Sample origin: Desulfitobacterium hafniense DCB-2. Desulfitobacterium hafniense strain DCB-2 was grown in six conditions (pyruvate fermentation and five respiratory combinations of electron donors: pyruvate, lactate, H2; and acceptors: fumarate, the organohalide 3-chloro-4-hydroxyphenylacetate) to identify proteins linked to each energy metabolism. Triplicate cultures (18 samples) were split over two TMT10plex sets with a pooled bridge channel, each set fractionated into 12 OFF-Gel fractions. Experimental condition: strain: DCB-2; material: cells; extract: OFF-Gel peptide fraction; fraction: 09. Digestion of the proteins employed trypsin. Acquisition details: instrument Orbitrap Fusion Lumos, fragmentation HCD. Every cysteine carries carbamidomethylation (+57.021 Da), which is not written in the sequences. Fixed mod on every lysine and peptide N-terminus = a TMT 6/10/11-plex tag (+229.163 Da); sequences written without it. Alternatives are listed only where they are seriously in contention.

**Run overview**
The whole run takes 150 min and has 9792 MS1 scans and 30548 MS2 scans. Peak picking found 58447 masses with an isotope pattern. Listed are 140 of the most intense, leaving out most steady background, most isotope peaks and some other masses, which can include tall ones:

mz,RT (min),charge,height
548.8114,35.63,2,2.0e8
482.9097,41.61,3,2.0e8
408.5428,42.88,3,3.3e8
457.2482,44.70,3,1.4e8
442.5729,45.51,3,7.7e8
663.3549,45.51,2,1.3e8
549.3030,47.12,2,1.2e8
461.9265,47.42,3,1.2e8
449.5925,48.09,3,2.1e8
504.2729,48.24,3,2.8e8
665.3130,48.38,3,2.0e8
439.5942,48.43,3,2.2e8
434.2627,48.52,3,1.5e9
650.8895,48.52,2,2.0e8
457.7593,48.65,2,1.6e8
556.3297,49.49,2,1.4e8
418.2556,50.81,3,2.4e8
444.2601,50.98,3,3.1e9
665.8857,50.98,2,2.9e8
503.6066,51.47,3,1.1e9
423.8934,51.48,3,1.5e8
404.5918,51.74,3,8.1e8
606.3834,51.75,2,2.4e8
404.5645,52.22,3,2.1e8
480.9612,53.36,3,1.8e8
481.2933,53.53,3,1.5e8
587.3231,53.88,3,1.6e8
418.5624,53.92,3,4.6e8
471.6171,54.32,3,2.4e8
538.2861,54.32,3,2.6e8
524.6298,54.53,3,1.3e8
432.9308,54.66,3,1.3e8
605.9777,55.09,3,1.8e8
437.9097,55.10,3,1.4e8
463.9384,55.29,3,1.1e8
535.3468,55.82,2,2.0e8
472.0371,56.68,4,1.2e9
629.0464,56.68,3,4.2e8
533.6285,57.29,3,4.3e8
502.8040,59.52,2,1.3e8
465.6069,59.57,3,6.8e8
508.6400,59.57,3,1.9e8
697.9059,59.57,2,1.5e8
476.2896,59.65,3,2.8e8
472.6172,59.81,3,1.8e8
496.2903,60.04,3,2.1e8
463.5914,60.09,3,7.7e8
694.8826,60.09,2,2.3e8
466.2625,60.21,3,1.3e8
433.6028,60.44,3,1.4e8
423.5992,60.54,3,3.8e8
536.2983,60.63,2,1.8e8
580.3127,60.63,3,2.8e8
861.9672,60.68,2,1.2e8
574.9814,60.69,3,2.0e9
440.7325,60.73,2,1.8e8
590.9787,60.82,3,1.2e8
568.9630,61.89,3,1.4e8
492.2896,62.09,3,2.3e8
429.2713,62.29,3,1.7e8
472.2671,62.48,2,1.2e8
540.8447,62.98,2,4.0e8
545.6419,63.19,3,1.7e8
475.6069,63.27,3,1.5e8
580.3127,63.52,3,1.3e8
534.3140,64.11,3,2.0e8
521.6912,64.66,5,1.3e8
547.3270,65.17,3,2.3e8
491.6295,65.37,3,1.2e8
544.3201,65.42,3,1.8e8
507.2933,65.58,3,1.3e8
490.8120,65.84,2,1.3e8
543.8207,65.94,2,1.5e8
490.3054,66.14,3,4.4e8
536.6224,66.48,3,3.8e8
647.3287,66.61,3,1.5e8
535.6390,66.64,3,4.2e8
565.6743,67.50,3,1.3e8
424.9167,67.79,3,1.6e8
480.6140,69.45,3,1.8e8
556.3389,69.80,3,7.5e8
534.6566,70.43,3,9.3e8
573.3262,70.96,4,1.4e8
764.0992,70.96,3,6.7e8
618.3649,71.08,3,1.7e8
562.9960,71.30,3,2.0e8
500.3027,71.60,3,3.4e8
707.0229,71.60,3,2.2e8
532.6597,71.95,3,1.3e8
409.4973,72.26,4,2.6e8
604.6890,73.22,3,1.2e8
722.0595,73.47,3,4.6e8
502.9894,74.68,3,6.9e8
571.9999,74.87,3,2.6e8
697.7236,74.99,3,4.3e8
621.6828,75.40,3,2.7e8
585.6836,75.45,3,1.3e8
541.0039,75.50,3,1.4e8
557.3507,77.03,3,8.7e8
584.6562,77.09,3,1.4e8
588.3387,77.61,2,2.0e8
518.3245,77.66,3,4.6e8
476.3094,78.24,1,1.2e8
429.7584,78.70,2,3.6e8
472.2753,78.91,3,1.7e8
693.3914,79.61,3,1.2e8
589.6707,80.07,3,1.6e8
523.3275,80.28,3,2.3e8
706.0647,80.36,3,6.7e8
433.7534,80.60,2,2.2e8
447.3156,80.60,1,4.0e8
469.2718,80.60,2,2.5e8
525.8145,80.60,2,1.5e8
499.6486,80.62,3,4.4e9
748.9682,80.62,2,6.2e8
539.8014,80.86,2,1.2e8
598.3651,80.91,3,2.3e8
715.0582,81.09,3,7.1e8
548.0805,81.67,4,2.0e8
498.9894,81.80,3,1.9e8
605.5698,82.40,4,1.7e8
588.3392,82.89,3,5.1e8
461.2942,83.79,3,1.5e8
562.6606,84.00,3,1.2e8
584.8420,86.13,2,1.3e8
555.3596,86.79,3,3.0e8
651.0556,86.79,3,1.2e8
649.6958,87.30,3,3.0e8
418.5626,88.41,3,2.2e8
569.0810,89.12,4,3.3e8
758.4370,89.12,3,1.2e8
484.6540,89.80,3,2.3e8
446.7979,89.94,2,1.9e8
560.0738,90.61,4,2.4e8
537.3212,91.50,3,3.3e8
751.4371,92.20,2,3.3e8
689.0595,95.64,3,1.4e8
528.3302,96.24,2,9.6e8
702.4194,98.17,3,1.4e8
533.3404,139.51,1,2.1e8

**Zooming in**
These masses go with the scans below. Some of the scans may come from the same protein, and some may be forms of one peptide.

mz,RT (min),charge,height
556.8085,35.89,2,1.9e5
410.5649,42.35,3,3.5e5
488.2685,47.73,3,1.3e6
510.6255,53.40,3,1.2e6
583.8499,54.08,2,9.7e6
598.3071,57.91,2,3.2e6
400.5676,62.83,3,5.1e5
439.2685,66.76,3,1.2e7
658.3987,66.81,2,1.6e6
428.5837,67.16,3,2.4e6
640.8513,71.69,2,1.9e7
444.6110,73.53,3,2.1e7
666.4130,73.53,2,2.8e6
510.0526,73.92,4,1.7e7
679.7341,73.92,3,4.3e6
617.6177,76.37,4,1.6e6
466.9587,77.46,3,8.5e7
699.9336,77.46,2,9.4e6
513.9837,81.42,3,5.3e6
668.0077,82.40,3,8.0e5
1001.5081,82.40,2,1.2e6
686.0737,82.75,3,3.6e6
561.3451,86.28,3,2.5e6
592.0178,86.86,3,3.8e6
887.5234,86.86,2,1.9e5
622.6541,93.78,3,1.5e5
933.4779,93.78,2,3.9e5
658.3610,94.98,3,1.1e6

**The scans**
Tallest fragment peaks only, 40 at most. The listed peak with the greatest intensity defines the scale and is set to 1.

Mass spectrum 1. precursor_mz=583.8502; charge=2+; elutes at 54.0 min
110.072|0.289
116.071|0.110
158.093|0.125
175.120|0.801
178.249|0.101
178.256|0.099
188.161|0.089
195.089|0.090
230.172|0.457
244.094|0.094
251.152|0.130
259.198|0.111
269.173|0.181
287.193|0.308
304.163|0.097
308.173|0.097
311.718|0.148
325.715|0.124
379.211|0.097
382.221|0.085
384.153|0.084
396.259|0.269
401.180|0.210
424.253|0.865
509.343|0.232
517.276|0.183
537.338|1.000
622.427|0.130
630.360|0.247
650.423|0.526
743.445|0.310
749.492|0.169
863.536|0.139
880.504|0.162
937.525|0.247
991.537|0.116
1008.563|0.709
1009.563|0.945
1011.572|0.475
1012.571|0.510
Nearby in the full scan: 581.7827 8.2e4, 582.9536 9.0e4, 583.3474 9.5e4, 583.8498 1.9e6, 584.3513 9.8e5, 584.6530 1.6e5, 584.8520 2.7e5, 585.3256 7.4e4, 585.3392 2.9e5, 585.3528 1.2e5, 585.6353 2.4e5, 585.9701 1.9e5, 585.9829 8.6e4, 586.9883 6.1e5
Interpretation: GHLIVNER
Probability: 0.99
Labelled peaks:
110.072 Imm-H
158.093 y1-NH3+
175.120 y1+
230.172 cleaved tag
244.094 internal-NE
251.152 internal-HL
259.198 a1+
287.193 b1+
304.163 y2+
325.715 b4++
396.259 a2+
401.180 y3-NH3+
424.253 b2+
509.343 a3+
517.276 y4+
537.338 b3+
622.427 a4+
630.360 y5+
650.423 b4+
743.445 y6+
749.492 b5+
863.536 b6+
880.504 y7+

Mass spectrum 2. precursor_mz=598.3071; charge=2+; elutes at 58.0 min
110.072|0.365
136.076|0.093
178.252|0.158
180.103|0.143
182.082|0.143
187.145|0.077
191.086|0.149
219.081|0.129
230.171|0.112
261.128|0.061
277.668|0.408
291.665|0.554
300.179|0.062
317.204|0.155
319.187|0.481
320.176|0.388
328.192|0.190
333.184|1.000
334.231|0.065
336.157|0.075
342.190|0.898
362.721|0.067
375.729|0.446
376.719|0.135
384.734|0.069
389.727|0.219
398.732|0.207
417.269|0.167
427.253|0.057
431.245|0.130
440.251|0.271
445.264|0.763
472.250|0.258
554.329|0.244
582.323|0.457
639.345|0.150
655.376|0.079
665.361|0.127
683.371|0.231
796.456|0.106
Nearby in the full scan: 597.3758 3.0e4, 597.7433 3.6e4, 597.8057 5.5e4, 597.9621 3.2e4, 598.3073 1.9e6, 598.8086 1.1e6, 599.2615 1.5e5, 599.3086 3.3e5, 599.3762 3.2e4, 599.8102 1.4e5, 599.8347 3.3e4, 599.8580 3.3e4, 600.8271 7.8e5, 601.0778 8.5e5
Interpretation: SQHTLM[Oxidation]AY
Probability: 0.99
Labelled peaks:
110.072 Imm-H
136.076 Imm-Y
182.082 y1+
191.086 internal-M[Oxidation]A-CO
219.081 internal-M[Oxidation]A
230.171 cleaved tag
261.128 internal-LM[Oxidation]
317.204 b1+
333.184 b4-H2O++
336.157 y3-CH4SO+
342.190 b4++
389.727 b5-H2O++
398.732 b5++
417.269 a2+
427.253 b2-H2O+
445.264 b2+
472.250 b6++
554.329 a3+
582.323 b3+
655.376 a4+
665.361 b4-H2O+
683.371 b4+
796.456 b5+

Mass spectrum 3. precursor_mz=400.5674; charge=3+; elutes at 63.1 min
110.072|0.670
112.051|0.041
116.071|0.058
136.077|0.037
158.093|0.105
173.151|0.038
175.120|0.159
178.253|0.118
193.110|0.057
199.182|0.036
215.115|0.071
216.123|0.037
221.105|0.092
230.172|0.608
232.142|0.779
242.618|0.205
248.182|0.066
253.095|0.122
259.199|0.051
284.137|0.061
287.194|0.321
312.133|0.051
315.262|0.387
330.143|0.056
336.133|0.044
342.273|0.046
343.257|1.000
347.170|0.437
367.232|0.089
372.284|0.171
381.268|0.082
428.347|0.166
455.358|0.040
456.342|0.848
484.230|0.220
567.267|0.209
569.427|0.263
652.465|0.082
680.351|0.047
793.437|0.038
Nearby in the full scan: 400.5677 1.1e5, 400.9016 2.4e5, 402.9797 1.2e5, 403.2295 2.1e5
Interpretation: IILM[Oxidation]HDGR
Probability: 0.99
Labelled peaks:
110.072 Imm-H
158.093 y1-NH3+
175.120 y1+
215.115 y2-NH3+
230.172 cleaved tag
232.142 y2+
242.618 y4++
253.095 internal-HD
315.262 a1+
330.143 y3-NH3+
343.257 b1+
347.170 y3+
428.347 a2+
456.342 b2+
484.230 y4+
567.267 y5-CH4SO+
569.427 b3+
652.465 b4-CH4SO+
680.351 y6-CH4SO+
793.437 y7-CH4SO+

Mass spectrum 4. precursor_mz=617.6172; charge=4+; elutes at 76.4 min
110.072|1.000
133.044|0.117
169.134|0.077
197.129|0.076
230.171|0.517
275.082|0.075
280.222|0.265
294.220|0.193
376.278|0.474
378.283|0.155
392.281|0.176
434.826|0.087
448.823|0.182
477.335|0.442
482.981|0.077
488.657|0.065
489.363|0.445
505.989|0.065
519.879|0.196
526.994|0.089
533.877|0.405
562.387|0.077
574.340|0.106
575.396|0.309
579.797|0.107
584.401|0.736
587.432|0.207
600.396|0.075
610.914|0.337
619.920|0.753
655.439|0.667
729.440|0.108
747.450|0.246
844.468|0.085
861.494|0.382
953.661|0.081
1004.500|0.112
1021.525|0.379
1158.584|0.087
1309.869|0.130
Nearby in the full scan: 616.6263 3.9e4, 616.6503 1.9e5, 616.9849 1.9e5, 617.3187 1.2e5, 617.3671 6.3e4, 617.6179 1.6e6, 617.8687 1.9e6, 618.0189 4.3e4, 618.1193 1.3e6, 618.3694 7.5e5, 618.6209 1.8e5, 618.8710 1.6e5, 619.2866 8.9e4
Interpretation: KPVIGITAAHCNEELK
Probability: 0.99
Labelled peaks:
110.072 Imm-H
133.044 Imm-C(cam)
169.134 internal-PV-CO
197.129 internal-PV
230.171 cleaved tag
275.082 internal-CN
294.220 b1++
376.278 y1+
392.281 b3++
448.823 b4++
477.335 b5++
482.981 b10+++
489.363 y2+
533.877 b6++
574.340 b12+++
575.396 b7-H2O++
579.797 y7++
584.401 b7++
587.432 b1+
600.396 y3-H2O+
610.914 b8-H2O++
619.920 b8++
655.439 b9++
729.440 y4-H2O+
747.450 y4+
844.468 y5-NH3+
861.494 y5+
953.661 b5+
1004.500 y6-NH3+
1021.525 y6+
1158.584 y7+
1309.869 b9+

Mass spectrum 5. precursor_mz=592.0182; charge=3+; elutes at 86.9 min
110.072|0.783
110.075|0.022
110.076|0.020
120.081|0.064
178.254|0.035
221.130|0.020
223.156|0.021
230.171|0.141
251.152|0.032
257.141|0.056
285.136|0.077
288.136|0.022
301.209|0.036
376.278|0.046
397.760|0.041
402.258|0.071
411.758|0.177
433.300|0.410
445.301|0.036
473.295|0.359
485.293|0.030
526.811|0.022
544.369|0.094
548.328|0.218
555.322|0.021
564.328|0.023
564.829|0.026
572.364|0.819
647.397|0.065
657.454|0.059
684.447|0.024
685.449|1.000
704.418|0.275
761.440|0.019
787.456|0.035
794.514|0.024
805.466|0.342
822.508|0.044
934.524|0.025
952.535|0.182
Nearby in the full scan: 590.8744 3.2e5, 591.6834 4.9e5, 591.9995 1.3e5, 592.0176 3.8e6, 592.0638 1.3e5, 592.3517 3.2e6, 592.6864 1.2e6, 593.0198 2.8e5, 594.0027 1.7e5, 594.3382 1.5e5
Interpretation: ATAVLHFTGVDGK
Probability: 0.99
Labelled peaks:
110.072 Imm-H
120.081 Imm-F
223.156 internal-LH-CO
230.171 cleaved tag
251.152 internal-LH
257.141 internal-HF-CO
285.136 internal-HF
301.209 b1+
376.278 y1+
402.258 b2+
411.758 b6++
433.300 y2+
445.301 a3+
473.295 b3+
485.293 b7++
526.811 b8-H2O++
544.369 a4+
548.328 y3+
555.322 b9-H2O++
564.328 b9++
564.829 b9++ isotope
572.364 b4+
647.397 y4+
657.454 a5+
685.449 b5+
704.418 y5+
787.456 y6-H2O+
794.514 a6+
805.466 y6+
822.508 b6+
934.524 y7-H2O+
952.535 y7+

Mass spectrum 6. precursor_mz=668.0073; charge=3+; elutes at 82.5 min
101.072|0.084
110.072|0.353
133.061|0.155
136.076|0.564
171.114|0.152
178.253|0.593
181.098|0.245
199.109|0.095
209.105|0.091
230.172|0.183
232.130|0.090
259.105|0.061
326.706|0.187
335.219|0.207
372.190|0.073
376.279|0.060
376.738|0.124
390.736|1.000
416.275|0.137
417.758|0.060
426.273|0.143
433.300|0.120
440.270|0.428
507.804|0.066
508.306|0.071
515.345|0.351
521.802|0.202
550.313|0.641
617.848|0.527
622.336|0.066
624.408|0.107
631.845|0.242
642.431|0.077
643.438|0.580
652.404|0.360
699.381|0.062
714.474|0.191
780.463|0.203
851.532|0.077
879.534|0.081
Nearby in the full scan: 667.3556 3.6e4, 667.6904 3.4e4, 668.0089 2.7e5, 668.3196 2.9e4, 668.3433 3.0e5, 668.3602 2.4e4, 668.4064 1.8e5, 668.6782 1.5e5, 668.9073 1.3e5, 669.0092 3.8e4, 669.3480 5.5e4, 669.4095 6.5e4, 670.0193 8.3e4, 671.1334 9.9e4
Interpretation: SVVHQVYGYYM[Oxidation]PTVN
Probability: 0.85
Next best: SVVHQVYGYYMP[Oxidation]TVN (confidence 0.10)
Labelled peaks (first sequence):
101.072 Imm-Q
110.072 Imm-H
133.061 y1+
136.076 Imm-Y
171.114 internal-PT-CO
181.098 internal-PT-H2O
199.109 internal-PT
230.172 cleaved tag
232.130 y2+
326.706 b4++
390.736 b5++
416.275 b2+
440.270 b6++
515.345 b3+
521.802 b7++
550.313 b8++
624.408 a4+
631.845 b9++
652.404 b4+
780.463 b5+
851.532 a6+
879.534 b6+

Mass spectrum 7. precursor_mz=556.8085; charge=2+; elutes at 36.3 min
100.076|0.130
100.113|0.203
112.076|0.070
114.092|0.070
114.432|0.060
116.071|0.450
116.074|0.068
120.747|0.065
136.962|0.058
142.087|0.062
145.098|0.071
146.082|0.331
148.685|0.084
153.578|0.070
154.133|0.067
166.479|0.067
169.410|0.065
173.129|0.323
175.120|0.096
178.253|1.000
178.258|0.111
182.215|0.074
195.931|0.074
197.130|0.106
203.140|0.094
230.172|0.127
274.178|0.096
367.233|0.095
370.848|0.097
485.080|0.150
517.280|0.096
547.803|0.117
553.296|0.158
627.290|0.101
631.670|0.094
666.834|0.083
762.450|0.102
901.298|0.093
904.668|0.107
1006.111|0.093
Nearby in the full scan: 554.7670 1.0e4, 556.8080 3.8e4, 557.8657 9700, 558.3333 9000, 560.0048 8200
Interpretation: no peptide assigned

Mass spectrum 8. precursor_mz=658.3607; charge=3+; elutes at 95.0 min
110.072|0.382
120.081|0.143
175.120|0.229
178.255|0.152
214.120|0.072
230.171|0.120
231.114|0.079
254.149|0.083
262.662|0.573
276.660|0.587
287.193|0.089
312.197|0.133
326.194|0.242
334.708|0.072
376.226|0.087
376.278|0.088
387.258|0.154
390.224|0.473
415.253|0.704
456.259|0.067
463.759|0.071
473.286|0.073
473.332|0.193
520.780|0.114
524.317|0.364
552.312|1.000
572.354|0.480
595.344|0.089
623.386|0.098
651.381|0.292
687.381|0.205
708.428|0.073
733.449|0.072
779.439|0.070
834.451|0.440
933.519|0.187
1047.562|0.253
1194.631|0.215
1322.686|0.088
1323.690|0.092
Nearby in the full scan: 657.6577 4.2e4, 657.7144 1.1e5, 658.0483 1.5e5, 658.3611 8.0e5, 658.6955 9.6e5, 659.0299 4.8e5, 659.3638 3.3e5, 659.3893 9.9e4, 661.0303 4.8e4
Interpretation: GQHVQFNVFDVNALR
Probability: 0.99
Labelled peaks:
110.072 Imm-H
120.081 Imm-F
175.120 y1+
214.120 internal-NV
230.171 cleaved tag
276.660 b3++
287.193 b1+
326.194 b4++
387.258 a2+
390.224 b5++
415.253 b2+
456.259 y4-NH3+
463.759 b6++
473.286 y4+
520.780 b7++
524.317 a3+
552.312 b3+
572.354 y5+
623.386 a4+
651.381 b4+
687.381 y6+
779.439 b5+
834.451 y7+
933.519 y8+
1047.562 y9+
1194.631 y10+
1322.686 y11+
1323.690 y11+ isotope

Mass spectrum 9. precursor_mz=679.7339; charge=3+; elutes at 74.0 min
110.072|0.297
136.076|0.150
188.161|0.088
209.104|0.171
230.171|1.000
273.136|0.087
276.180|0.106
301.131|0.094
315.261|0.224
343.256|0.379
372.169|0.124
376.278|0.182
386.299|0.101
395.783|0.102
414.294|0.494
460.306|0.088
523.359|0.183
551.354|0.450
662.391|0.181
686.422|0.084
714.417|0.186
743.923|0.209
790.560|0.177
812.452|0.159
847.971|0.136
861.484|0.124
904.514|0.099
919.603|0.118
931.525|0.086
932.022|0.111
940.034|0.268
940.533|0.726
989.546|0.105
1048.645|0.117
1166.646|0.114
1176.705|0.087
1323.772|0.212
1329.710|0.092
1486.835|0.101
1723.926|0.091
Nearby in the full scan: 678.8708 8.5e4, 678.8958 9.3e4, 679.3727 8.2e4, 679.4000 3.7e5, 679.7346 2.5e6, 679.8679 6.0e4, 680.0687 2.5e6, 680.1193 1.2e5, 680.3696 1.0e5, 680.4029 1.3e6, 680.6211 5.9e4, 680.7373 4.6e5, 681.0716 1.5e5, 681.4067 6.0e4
Interpretation: LAHYFQEEGKK
Probability: 0.99
Labelled peaks:
110.072 Imm-H
136.076 Imm-Y
209.104 internal-AH
230.171 cleaved tag
273.136 internal-HY-CO
276.180 b3++
301.131 internal-HY
315.261 a1+
343.256 b1+
372.169 internal-AHY
376.278 y1+
386.299 a2+
395.783 y3++
414.294 b2+
460.306 y4++
523.359 a3+
551.354 b3+
662.391 y7++
686.422 a4+
714.417 b4+
743.923 y8++
790.560 y3+
812.452 y9++
847.971 y10++
861.484 b5+
919.603 y4+
989.546 b6+
1048.645 y5+
1176.705 y6+
1323.772 y7+
1486.835 y8+

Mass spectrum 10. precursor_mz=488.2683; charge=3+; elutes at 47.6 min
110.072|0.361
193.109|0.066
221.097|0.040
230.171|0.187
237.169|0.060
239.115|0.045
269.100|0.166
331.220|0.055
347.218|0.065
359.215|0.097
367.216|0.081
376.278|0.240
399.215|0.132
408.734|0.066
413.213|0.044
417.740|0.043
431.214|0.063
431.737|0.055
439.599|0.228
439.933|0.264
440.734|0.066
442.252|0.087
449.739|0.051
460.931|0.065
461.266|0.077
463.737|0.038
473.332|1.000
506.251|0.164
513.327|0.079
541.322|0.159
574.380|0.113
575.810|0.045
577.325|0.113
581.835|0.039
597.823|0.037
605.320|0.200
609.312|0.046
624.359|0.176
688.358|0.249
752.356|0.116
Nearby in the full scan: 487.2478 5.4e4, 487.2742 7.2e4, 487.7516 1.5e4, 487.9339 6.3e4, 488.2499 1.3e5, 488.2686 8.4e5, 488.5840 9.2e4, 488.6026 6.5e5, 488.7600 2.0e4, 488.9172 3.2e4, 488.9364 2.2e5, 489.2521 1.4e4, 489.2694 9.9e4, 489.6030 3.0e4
Interpretation: EM[Oxidation]VM[Oxidation]HTPK
Probability: 0.99
Labelled peaks:
110.072 Imm-H
230.171 cleaved tag
237.169 y2++
239.115 internal-HT
331.220 a1+
347.218 y4-H2O++
359.215 b1+
376.278 y1+
442.252 b2-CH4SO+
473.332 y2+
506.251 b2+
541.322 b3-CH4SO+
574.380 y3+
577.325 a3+
605.320 b3+
688.358 b4-CH4SO+
752.356 b4+

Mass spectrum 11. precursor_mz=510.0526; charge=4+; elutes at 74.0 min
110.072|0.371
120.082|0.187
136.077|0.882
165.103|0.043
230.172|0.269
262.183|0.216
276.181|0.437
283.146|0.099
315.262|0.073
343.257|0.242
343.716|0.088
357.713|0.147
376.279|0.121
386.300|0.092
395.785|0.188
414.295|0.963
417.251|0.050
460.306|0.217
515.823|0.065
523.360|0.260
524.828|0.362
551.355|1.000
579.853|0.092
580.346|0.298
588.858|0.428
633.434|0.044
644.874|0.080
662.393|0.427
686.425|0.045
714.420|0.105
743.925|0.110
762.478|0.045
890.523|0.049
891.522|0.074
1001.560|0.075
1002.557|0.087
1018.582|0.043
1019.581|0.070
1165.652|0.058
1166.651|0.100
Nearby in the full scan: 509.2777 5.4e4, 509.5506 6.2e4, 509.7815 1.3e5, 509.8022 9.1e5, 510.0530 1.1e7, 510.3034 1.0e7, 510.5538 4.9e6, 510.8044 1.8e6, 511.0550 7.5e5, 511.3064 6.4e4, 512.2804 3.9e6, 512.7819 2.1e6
Same neutral mass as scan 9, in a different charge state and at about the same time. Shared peaks include scan 9's b3+, b3++, b4+, y1+, y3++, y4++, y7++ and y8++.
Interpretation: LAHYFQEEGKK
Probability: 0.99
Labelled peaks:
110.072 Imm-H
120.082 Imm-F
136.077 Imm-Y
230.172 cleaved tag
276.181 b3++
315.262 a1+
343.257 b1+
357.713 b4++
376.279 y1+
386.300 a2+
395.785 y3++
414.295 b2+
460.306 y4++
515.823 y5-H2O++
523.360 a3+
524.828 y5++
551.355 b3+
579.853 y6-H2O++
580.346 y6-NH3++
588.858 y6++
662.393 y7++
686.425 a4+
714.420 b4+
743.925 y8++

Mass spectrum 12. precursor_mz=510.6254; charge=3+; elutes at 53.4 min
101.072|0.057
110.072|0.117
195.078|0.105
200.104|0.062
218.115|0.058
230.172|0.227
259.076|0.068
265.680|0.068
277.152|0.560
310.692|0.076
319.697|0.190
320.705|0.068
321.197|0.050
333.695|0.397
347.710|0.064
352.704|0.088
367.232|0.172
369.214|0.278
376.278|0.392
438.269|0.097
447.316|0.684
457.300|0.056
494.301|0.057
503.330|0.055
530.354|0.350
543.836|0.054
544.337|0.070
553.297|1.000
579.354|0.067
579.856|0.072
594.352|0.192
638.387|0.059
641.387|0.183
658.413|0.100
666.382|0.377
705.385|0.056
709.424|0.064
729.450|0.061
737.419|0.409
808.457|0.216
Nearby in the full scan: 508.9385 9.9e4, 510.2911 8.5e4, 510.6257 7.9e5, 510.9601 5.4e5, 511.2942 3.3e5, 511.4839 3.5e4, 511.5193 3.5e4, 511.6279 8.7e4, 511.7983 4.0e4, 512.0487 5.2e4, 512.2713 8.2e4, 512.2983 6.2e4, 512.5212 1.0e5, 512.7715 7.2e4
Interpretation: HADLAAQM[Oxidation]AK
Probability: 0.99
Labelled peaks:
101.072 Imm-Q
110.072 Imm-H
200.104 internal-AQ
230.172 cleaved tag
277.152 b3++
333.695 b4++
367.232 b1+
369.214 b5++
376.278 y1+
438.269 b2+
447.316 y2+
530.354 y3-CH4SO+
553.297 b3+
594.352 y3+
638.387 a4+
658.413 y4-CH4SO+
666.382 b4+
705.385 y4-NH3+
709.424 a5+
729.450 y5-CH4SO+
737.419 b5+
808.457 b6+

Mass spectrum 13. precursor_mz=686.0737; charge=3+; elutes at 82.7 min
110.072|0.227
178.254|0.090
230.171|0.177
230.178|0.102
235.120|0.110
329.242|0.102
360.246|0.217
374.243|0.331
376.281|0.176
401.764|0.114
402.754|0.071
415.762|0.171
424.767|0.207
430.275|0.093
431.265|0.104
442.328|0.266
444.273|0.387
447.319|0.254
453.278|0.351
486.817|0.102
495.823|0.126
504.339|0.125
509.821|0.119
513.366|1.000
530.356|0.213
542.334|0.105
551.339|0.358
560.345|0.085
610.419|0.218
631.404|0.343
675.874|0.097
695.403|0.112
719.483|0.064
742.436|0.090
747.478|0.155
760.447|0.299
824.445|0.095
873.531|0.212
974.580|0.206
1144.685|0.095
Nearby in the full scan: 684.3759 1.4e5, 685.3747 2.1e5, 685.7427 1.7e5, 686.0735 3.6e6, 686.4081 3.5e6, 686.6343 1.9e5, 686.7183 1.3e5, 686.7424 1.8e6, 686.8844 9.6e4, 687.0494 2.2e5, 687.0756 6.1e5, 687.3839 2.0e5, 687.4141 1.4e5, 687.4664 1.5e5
Interpretation: VIAPHTGLTLETM[Oxidation]AK
Probability: 0.99
Labelled peaks:
110.072 Imm-H
230.171 cleaved tag
235.120 internal-PH
329.242 b1+
374.243 b5++
376.281 y1+
415.762 b6-H2O++
424.767 b6++
442.328 b2+
444.273 b7-H2O++
447.319 y2+
453.278 b7++
509.821 b8++
513.366 b3+
530.356 y3-CH4SO+
551.339 b9-H2O++
560.345 b9++
610.419 b4+
631.404 y4-CH4SO+
695.403 y4+
719.483 a5+
747.478 b5+
760.447 y5-CH4SO+
824.445 y5+
873.531 y6-CH4SO+
974.580 y7-CH4SO+
1144.685 y9-CH4SO+

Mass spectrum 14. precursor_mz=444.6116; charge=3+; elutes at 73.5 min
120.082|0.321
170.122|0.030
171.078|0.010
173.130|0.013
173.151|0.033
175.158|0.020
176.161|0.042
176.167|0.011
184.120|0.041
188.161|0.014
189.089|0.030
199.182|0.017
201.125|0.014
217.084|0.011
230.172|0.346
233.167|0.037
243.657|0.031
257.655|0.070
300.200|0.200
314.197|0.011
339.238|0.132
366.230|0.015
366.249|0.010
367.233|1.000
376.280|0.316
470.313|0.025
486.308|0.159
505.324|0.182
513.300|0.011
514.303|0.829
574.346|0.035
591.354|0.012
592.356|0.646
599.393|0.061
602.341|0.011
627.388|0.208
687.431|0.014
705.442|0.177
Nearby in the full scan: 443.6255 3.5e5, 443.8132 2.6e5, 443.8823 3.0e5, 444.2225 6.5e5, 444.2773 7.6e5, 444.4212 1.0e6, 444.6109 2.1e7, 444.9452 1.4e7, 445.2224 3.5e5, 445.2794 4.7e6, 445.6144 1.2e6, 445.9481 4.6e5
Interpretation: HFIISEK
Probability: 0.99
Labelled peaks:
120.082 Imm-F
173.130 internal-IS-CO
184.120 b1++
189.089 internal-SE-CO
201.125 internal-IS
217.084 internal-SE
230.172 cleaved tag
257.655 b2++
314.197 b3++
339.238 a1+
367.233 b1+
376.280 y1+
486.308 a2+
505.324 y2+
514.303 b2+
574.346 y3-H2O+
592.356 y3+
599.393 a3+
627.388 b3+
687.431 y4-H2O+
705.442 y4+

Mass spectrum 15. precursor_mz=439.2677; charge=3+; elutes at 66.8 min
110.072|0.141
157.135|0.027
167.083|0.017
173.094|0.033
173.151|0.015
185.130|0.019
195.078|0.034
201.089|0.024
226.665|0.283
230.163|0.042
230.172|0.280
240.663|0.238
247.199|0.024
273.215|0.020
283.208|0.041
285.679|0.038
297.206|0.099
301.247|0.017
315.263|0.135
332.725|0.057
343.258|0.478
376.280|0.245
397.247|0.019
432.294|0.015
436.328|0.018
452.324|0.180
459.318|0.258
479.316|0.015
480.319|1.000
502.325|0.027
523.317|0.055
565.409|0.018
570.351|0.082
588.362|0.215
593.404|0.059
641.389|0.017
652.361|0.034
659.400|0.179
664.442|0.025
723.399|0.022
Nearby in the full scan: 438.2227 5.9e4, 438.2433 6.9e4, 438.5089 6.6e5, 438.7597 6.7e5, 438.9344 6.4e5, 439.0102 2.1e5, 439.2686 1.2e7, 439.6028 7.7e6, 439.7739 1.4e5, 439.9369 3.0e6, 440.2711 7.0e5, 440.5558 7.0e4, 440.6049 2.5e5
Interpretation: LHLAEM[Oxidation]K
Probability: 0.99
Labelled peaks:
110.072 Imm-H
157.135 internal-LA-CO
173.094 internal-AE-CO
185.130 internal-LA
201.089 internal-AE
230.172 cleaved tag
240.663 b2++
297.206 b3++
315.263 a1+
332.725 b4++
343.258 b1+
376.280 y1+
397.247 b5++
452.324 a2+
459.318 y2-CH4SO+
480.319 b2+
523.317 y2+
565.409 a3+
588.362 y3-CH4SO+
593.404 b3+
652.361 y3+
659.400 y4-CH4SO+
664.442 b4+
723.399 y4+

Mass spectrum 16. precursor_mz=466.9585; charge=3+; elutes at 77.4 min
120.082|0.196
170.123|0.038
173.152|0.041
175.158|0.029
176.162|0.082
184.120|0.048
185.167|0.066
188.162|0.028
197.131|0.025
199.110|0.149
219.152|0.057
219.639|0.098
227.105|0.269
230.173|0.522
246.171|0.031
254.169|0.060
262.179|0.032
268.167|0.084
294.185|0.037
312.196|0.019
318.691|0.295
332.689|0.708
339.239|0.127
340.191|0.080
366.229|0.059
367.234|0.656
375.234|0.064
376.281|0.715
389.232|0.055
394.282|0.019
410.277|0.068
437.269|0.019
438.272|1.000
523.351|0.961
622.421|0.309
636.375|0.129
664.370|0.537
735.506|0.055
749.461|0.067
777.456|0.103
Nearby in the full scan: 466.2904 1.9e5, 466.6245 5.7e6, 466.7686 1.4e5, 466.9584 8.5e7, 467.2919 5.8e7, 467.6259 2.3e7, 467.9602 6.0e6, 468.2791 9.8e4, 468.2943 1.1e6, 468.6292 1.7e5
Interpretation: HAPEIVFK
Probability: 0.99
Labelled peaks:
120.082 Imm-F
184.120 b1++
199.110 internal-PE-CO
219.639 b2++
227.105 internal-PE
230.173 cleaved tag
262.179 y2++
268.167 b3++
332.689 b4++
339.239 a1+
340.191 internal-PEI
367.234 b1+
376.281 y1+
389.232 b5++
410.277 a2+
438.272 b2+
523.351 y2+
622.421 y3+
636.375 a4+
664.370 b4+
735.506 y4+
749.461 a5+
777.456 b5+

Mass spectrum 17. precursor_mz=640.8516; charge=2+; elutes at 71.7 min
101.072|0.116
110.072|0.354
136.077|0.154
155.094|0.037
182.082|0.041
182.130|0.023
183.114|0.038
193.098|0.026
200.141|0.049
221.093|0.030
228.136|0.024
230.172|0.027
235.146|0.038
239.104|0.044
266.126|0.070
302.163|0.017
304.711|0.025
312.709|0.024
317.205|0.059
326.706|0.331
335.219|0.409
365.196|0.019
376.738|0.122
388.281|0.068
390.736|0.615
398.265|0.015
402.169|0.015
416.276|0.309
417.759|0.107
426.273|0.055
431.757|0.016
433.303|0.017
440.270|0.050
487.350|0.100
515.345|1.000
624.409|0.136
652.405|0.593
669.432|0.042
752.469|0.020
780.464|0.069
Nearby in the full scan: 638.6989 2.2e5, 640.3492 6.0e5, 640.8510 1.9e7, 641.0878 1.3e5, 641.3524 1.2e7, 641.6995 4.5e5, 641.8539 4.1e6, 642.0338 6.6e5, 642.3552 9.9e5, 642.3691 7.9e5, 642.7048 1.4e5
Relative to scan 6, the neutral mass is about 721.31 Da lighter. Recurring here: scan 6's b2+, b3+, b4+, b4++, b5+, b5++ and b6++.
Interpretation: SVVHQVYGY
Probability: 0.99
Labelled peaks:
101.072 Imm-Q
110.072 Imm-H
136.077 Imm-Y
182.082 y1+
200.141 internal-QV-CO
221.093 y2-H2O+
228.136 internal-QV
230.172 cleaved tag
239.104 y2+
266.126 internal-HQ
317.205 b1+
326.706 b4++
365.196 internal-VHQ
388.281 a2+
390.736 b5++
398.265 b2-H2O+
402.169 y3+
416.276 b2+
431.757 b6-NH3++
440.270 b6++
487.350 a3+
515.345 b3+
624.409 a4+
652.405 b4+
752.469 a5+
780.464 b5+

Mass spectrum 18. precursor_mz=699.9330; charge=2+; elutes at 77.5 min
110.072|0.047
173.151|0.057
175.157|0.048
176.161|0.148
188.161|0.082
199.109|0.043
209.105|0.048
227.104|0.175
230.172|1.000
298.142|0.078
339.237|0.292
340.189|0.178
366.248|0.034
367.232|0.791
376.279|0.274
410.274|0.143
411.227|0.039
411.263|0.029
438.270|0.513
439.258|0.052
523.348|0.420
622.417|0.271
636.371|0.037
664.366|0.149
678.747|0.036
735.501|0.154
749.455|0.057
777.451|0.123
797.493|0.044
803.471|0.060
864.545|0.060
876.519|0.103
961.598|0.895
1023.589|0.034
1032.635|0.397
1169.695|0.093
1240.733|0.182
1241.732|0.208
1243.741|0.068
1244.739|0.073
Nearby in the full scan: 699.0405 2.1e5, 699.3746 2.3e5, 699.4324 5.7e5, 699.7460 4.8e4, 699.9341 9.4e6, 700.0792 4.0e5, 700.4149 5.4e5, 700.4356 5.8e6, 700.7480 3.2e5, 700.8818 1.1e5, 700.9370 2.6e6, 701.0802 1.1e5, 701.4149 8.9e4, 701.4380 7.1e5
Same neutral mass as scan 16, at another charge and at about the same time. The peaks in common include scan 16's b1+, b2+, b4+, b5+, y1+, y2+, y3+ and y4+.
Interpretation: HAPEIVFK
Probability: 0.99
Labelled peaks:
110.072 Imm-H
199.109 internal-PE-CO
227.104 internal-PE
230.172 cleaved tag
298.142 internal-APE
339.237 a1+
340.189 internal-PEI
367.232 b1+
376.279 y1+
410.274 a2+
411.227 internal-APEI
438.270 b2+
439.258 internal-PEIV
523.348 y2+
622.417 y3+
636.371 a4+
664.366 b4+
735.501 y4+
749.455 a5+
777.451 b5+
864.545 y5+
876.519 b6+
961.598 y6+
1023.589 b7+
1032.635 y7+

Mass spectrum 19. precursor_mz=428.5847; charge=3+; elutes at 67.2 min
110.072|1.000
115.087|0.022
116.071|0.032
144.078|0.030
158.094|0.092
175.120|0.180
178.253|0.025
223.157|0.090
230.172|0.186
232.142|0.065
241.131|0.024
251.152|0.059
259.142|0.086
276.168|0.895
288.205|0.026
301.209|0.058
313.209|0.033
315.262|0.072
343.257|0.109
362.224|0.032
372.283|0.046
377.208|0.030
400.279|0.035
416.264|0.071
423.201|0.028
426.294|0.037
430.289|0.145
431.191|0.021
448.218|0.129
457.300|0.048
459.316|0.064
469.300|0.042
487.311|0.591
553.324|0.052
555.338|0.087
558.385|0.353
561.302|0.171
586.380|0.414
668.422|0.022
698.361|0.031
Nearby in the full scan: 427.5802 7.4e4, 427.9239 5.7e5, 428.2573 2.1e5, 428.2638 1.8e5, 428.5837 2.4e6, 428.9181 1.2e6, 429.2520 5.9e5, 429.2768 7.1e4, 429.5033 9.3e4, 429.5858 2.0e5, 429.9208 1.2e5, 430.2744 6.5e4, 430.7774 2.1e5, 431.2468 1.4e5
Interpretation: ISGVHLGDTR
Probability: 0.99
Labelled peaks:
110.072 Imm-H
158.094 y1-NH3+
175.120 y1+
223.157 internal-HL-CO
230.172 cleaved tag
251.152 internal-HL
259.142 y2-NH3+
276.168 y2+
315.262 a1+
343.257 b1+
362.224 b5++
423.201 internal-HLGD
430.289 b2+
431.191 y4-NH3+
448.218 y4+
459.316 a3+
469.300 b3-H2O+
487.311 b3+
558.385 a4+
561.302 y5+
586.380 b4+
698.361 y6+

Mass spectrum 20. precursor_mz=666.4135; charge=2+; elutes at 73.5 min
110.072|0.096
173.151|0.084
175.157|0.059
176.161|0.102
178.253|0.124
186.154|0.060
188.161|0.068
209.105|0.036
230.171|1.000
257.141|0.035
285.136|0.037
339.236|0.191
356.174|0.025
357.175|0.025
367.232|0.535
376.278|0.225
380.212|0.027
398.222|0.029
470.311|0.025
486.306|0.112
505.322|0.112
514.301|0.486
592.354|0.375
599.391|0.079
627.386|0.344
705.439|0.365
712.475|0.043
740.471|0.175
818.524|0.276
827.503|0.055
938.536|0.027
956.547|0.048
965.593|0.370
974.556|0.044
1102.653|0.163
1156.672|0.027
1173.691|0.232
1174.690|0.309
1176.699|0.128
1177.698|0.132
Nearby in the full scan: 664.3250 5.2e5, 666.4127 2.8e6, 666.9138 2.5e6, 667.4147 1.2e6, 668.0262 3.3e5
Same neutral mass as scan 14, in a different charge state and at about the same time. Shared peaks include that scan's b1+, b2+, b3+, y1+, y2+, y3+ and y4+.
Interpretation: HFIISEK
Probability: 0.99
Labelled peaks:
110.072 Imm-H
230.171 cleaved tag
339.236 a1+
367.232 b1+
376.278 y1+
486.306 a2+
505.322 y2+
514.301 b2+
592.354 y3+
599.391 a3+
627.386 b3+
705.439 y4+
712.475 a4+
740.471 b4+
818.524 y5+
827.503 b5+
938.536 b6-H2O+
956.547 b6+
965.593 y6+

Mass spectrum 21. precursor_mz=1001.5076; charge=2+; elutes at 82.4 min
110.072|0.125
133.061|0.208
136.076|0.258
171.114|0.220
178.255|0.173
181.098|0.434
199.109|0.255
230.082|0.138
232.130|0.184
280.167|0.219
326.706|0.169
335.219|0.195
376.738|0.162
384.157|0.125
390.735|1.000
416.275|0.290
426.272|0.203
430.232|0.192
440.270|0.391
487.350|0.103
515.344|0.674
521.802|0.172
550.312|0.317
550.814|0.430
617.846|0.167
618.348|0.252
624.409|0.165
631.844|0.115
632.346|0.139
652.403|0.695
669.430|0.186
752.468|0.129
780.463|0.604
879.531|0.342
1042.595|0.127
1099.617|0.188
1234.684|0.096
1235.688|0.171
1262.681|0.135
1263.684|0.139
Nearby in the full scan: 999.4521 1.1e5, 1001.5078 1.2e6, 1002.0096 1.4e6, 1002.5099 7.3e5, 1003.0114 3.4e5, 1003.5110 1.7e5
Same neutral mass as scan 6, at another charge and at about the same time. The peaks in common include scan 6's b4+, b5+, b6+, b7++, b8++, b9++, y1+ and y2+.
Interpretation: SVVHQVYGYYM[Oxidation]PTVN
Probability: 0.99
Labelled peaks:
110.072 Imm-H
133.061 y1+
136.076 Imm-Y
171.114 internal-PT-CO
181.098 internal-PT-H2O
199.109 internal-PT
232.130 y2+
384.157 internal-YGY
416.275 b2+
430.232 y4+
487.350 a3+
515.344 b3+
521.802 b7++
550.312 b8++
550.814 b8++ isotope
624.409 a4+
631.844 b9++
632.346 b9++ isotope
652.403 b4+
752.468 a5+
780.463 b5+
879.531 b6+
1042.595 b7+
1099.617 b8+
1234.684 a9+
1262.681 b9+
1263.684 b9+ isotope

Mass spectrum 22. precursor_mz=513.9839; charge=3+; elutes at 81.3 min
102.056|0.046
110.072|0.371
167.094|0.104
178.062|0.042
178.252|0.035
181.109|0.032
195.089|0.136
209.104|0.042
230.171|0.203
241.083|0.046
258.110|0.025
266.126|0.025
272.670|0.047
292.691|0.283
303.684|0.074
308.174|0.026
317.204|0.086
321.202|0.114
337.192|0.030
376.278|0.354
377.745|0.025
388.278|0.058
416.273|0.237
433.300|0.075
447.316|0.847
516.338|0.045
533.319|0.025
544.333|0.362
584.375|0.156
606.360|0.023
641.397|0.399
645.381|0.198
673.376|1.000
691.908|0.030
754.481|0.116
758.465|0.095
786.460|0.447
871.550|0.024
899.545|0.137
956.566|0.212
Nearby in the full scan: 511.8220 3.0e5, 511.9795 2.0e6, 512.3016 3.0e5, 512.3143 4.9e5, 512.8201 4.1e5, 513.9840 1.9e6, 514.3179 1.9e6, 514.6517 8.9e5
Interpretation: SVQELLGHAK
Probability: 0.99
Labelled peaks:
102.056 Imm-E
110.072 Imm-H
167.094 internal-GH-CO
181.109 internal-HA-CO
195.089 internal-GH
209.104 internal-HA
230.171 cleaved tag
258.110 internal-QE
266.126 internal-GHA
292.691 y3++
308.174 internal-LGH
317.204 b1+
321.202 y4++
376.278 y1+
377.745 y5++
388.278 a2+
416.273 b2+
447.316 y2+
516.338 a3+
544.333 b3+
584.375 y3+
641.397 y4+
645.381 a4+
673.376 b4+
754.481 y5+
758.465 a5+
786.460 b5+
871.550 a6+
899.545 b6+
956.566 b7+

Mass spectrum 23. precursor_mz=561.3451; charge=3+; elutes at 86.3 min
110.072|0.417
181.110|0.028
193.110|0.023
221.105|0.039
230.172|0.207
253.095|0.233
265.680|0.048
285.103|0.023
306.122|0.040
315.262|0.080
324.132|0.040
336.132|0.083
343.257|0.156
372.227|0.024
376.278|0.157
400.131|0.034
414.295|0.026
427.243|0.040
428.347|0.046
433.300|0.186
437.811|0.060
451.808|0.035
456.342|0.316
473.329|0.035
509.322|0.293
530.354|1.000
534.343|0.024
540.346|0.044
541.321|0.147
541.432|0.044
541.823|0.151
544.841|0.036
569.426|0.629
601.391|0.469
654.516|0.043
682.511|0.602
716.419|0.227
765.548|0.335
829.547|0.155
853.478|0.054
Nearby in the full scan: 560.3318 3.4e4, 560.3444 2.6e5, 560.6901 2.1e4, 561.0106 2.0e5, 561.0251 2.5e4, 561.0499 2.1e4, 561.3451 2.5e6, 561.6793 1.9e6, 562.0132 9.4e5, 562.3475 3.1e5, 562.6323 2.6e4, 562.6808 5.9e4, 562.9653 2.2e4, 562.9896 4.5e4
Interpretation: IILLM[Oxidation]HDAPGK
Probability: 0.99
Labelled peaks:
110.072 Imm-H
230.172 cleaved tag
253.095 internal-HD
265.680 y3++
285.103 internal-M[Oxidation]H
315.262 a1+
324.132 internal-HDA
343.257 b1+
376.278 y1+
400.131 internal-M[Oxidation]HD
427.243 y6++
428.347 a2+
433.300 y2+
456.342 b2+
530.354 y3+
541.321 b7++
541.432 a3+
541.823 b7++ isotope
569.426 b3+
601.391 y4+
654.516 a4+
682.511 b4+
716.419 y5+
765.548 b5-CH4SO+
829.547 b5+
853.478 y6+

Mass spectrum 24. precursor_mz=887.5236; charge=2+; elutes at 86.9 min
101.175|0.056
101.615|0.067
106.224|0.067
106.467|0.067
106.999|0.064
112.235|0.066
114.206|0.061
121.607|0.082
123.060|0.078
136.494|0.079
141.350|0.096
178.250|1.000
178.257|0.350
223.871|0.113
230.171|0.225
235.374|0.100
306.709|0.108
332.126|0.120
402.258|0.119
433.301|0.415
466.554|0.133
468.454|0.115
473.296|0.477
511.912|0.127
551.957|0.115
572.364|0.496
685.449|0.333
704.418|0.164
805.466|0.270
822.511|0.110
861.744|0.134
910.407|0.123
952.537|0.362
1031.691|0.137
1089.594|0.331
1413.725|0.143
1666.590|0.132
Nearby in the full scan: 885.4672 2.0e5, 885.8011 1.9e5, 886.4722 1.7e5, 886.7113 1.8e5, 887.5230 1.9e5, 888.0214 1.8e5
Same neutral mass as scan 5, at another charge and at about the same time. Shared peaks include scan 5's b3+, b4+, b5+, b6+, y2+, y5+, y6+ and y7+.
Interpretation: ATAVLHFTGVDGK
Probability: 0.99
Labelled peaks:
230.171 cleaved tag
402.258 b2+
433.301 y2+
473.296 b3+
572.364 b4+
685.449 b5+
704.418 y5+
805.466 y6+
822.511 b6+
952.537 y7+
1089.594 y8+

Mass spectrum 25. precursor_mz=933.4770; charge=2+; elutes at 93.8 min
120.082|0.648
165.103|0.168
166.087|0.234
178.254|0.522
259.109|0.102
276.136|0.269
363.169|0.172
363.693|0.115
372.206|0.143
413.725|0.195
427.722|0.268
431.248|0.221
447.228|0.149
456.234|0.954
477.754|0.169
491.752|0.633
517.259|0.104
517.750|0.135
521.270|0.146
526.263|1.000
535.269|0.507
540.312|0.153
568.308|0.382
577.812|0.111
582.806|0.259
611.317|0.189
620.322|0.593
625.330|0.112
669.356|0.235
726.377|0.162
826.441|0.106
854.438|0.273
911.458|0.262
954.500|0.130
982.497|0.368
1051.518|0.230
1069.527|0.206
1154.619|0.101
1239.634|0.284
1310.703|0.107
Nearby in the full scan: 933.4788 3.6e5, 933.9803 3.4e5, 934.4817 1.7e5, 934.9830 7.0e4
Interpretation: NSHTGQGASLGVFQSF
Probability: 0.99
Labelled peaks:
120.082 Imm-F
166.087 y1+
276.136 internal-FQ
363.169 y3-H2O+
431.248 b2+
491.752 b8++
526.263 b9-H2O++
535.269 b9++
540.312 a3+
568.308 b3+
582.806 b10-H2O++
611.317 b11-H2O++
620.322 b11++
669.356 b4+
726.377 b5+
826.441 a6+
854.438 b6+
911.458 b7+
954.500 a8+
982.497 b8+
1051.518 b9-H2O+
1069.527 b9+
1239.634 b11+

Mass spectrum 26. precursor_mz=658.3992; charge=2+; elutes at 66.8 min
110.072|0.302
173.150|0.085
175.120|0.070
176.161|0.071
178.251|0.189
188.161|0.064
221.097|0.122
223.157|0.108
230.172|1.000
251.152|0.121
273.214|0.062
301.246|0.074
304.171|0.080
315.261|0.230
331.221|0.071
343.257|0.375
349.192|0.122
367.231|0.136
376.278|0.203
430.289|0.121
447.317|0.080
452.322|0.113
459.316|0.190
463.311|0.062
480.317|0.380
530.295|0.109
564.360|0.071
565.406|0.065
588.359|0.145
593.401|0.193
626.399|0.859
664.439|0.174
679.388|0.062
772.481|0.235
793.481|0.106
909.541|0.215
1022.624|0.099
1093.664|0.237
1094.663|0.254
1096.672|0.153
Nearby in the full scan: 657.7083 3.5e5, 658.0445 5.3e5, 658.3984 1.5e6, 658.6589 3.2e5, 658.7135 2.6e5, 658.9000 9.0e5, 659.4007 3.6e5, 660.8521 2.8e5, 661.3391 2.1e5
Same neutral mass as scan 15, in a different charge state and at about the same time. Recurring here: that scan's b1+, b2+, b3+, b4+ and y1+.
Interpretation: LHLAEM[Oxidation]K
Probability: 0.99
Labelled peaks:
110.072 Imm-H
230.172 cleaved tag
315.261 a1+
343.257 b1+
376.278 y1+
452.322 a2+
459.316 y2-CH4SO+
480.317 b2+
565.406 a3+
588.359 y3-CH4SO+
593.401 b3+
626.399 parent-CH4SO++
664.439 b4+
772.481 y5-CH4SO+
793.481 b5+
909.541 y6-CH4SO+

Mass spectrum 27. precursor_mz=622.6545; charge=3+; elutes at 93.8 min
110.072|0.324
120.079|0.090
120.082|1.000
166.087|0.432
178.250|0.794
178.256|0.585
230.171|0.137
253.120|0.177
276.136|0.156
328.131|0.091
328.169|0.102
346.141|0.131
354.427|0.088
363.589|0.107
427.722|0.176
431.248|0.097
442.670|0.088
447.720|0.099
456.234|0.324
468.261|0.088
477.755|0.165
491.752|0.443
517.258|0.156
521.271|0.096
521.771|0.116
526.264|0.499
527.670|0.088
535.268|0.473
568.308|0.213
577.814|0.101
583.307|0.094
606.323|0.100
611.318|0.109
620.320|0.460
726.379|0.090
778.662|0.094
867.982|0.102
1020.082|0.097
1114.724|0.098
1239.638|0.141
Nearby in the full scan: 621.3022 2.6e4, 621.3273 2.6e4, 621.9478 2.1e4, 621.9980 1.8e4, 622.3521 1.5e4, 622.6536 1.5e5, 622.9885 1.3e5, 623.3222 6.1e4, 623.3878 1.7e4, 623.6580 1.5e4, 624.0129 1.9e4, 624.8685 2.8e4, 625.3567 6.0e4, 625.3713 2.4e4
The same neutral mass as scan 25, at another charge and at about the same time. Shared peaks include scan 25's b2+, b3+, b5+, b8++, b9++, b11+, b11++ and y1+.
Interpretation: NSHTGQGASLGVFQSF
Probability: 0.99
Labelled peaks:
110.072 Imm-H
120.082 Imm-F
166.087 y1+
230.171 cleaved tag
253.120 y2+
276.136 internal-FQ
427.722 b6++
431.248 b2+
447.720 b7-NH3++
456.234 b7++
491.752 b8++
526.264 b9-H2O++
535.268 b9++
568.308 b3+
611.318 b11-H2O++
620.320 b11++
726.379 b5+
1239.638 b11+

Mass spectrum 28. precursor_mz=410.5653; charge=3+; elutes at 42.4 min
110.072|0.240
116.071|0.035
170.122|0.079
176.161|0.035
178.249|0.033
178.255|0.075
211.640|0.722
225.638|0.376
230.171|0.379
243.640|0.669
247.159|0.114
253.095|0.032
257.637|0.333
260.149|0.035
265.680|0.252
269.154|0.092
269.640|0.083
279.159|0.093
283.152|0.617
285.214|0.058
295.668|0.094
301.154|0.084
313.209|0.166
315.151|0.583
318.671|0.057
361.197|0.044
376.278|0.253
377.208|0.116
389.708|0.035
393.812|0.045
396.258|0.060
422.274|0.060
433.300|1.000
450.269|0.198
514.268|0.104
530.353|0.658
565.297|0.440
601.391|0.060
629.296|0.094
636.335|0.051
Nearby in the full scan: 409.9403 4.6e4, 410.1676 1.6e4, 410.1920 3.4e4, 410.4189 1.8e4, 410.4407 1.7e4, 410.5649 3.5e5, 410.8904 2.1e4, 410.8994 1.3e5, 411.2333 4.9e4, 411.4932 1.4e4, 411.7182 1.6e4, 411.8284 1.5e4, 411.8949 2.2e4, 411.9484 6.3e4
Against scan 23, this peptide measures about 452.34 Da lighter. The peaks in common include scan 23's y1+, y2+, y3+, y3++ and y4+. Moved by the same mass, divided by the ion's charge: scan 23's b5+ to 377.208 (b1+ here), b7++ to 315.151 (b3++ here).
Interpretation: M[Oxidation]HDAPGK
Probability: 0.99
Labelled peaks:
110.072 Imm-H
230.171 cleaved tag
253.095 internal-HD
257.637 b2++
265.680 y3++
315.151 b3++
376.278 y1+
377.208 b1+
433.300 y2+
450.269 b2-CH4SO+
514.268 b2+
530.353 y3+
565.297 b3-CH4SO+
601.391 y4+
629.296 b3+
636.335 b4-CH4SO+

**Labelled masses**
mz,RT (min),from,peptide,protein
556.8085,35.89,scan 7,no label,-
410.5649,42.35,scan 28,M[Oxidation]HDAPGK,Polysaccharide deacetylase (B8FYX0)
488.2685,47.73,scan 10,EM[Oxidation]VM[Oxidation]HTPK,Formate C-acetyltransferase (B8G1R0)
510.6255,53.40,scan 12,HADLAAQM[Oxidation]AK,Formate C-acetyltransferase (B8G1R0)
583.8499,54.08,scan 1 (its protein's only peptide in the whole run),GHLIVNER,FAD-dependent pyridine nucleotide-disulphide oxidoreductase (B8FP32) (rests on one peptide)
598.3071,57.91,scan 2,SQHTLM[Oxidation]AY,xerC
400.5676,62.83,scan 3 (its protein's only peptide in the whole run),IILM[Oxidation]HDGR,ABC transporter related (B8FU22) (rests on one peptide)
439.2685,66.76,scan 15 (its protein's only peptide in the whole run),LHLAEM[Oxidation]K,rnpA (rests on one peptide)
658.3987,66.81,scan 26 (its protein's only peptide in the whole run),LHLAEM[Oxidation]K,rnpA (rests on one peptide)
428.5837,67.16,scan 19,ISGVHLGDTR,Prokaryotic membrane lipoprotein lipid attachment site profile (B8FUF6)
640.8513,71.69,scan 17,SVVHQVYGY,Iron-containing alcohol dehydrogenase (B8FUT5)
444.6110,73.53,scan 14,HFIISEK,Prokaryotic membrane lipoprotein lipid attachment site profile (B8FUF6)
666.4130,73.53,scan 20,HFIISEK,Prokaryotic membrane lipoprotein lipid attachment site profile (B8FUF6)
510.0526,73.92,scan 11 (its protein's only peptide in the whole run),LAHYFQEEGKK,ftsY (rests on one peptide)
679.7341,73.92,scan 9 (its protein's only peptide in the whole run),LAHYFQEEGKK,ftsY (rests on one peptide)
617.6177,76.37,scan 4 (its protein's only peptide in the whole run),KPVIGITAAHCNEELK,Peptidase C26 (B8G287) (rests on one peptide)
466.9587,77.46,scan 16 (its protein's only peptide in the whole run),HAPEIVFK,rbfA (rests on one peptide)
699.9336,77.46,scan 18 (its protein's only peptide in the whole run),HAPEIVFK,rbfA (rests on one peptide)
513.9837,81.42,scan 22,SVQELLGHAK,xerC
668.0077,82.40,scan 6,SVVHQVYGYYM[Oxidation]PTVN (site uncertain),Iron-containing alcohol dehydrogenase (B8FUT5)
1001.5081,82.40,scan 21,SVVHQVYGYYM[Oxidation]PTVN,Iron-containing alcohol dehydrogenase (B8FUT5)
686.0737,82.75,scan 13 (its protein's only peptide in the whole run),VIAPHTGLTLETM[Oxidation]AK,60 kDa chaperonin (B8FVZ4) (rests on one peptide)
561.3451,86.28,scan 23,IILLM[Oxidation]HDAPGK,Polysaccharide deacetylase (B8FYX0)
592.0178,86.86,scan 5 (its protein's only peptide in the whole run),ATAVLHFTGVDGK,Baseplate J family protein (B8FZ55) (rests on one peptide)
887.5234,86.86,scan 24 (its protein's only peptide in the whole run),ATAVLHFTGVDGK,Baseplate J family protein (B8FZ55) (rests on one peptide)
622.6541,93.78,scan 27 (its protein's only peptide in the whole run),NSHTGQGASLGVFQSF,Major facilitator superfamily MFS_1 (B8G1J2) (rests on one peptide)
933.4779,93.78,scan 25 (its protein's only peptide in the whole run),NSHTGQGASLGVFQSF,Major facilitator superfamily MFS_1 (B8G1J2) (rests on one peptide)
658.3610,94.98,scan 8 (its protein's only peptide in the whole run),GQHVQFNVFDVNALR,Pyruvate formate-lyase (B8G188) (rests on one peptide)

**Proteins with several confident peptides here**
- Scans 2 and 22: 2 peptides of Tyrosine recombinase XerC (xerC, B8FRH1). These scans cover residues 20-27 and 260-269 of its 298 residues.
- Scans 6, 17 and 21: 2 peptides of Iron-containing alcohol dehydrogenase (Dhaf_0514, B8FUT5). These scans cover residues 2-16 of its 387 residues.
- Scans 10 and 12: 2 peptides of Formate C-acetyltransferase (Dhaf_0366, B8G1R0). These scans cover residues 247-256 and 629-636 of its 825 residues.
- Scans 14, 19 and 20: 2 peptides of Prokaryotic membrane lipoprotein lipid attachment site profile (Dhaf_2543, B8FUF6). These scans cover residues 130-136 and 245-254 of its 392 residues.
- Scans 23 and 28: 2 peptides of Polysaccharide deacetylase (Dhaf_4727, B8FYX0). These scans cover residues 308-318 of its 357 residues.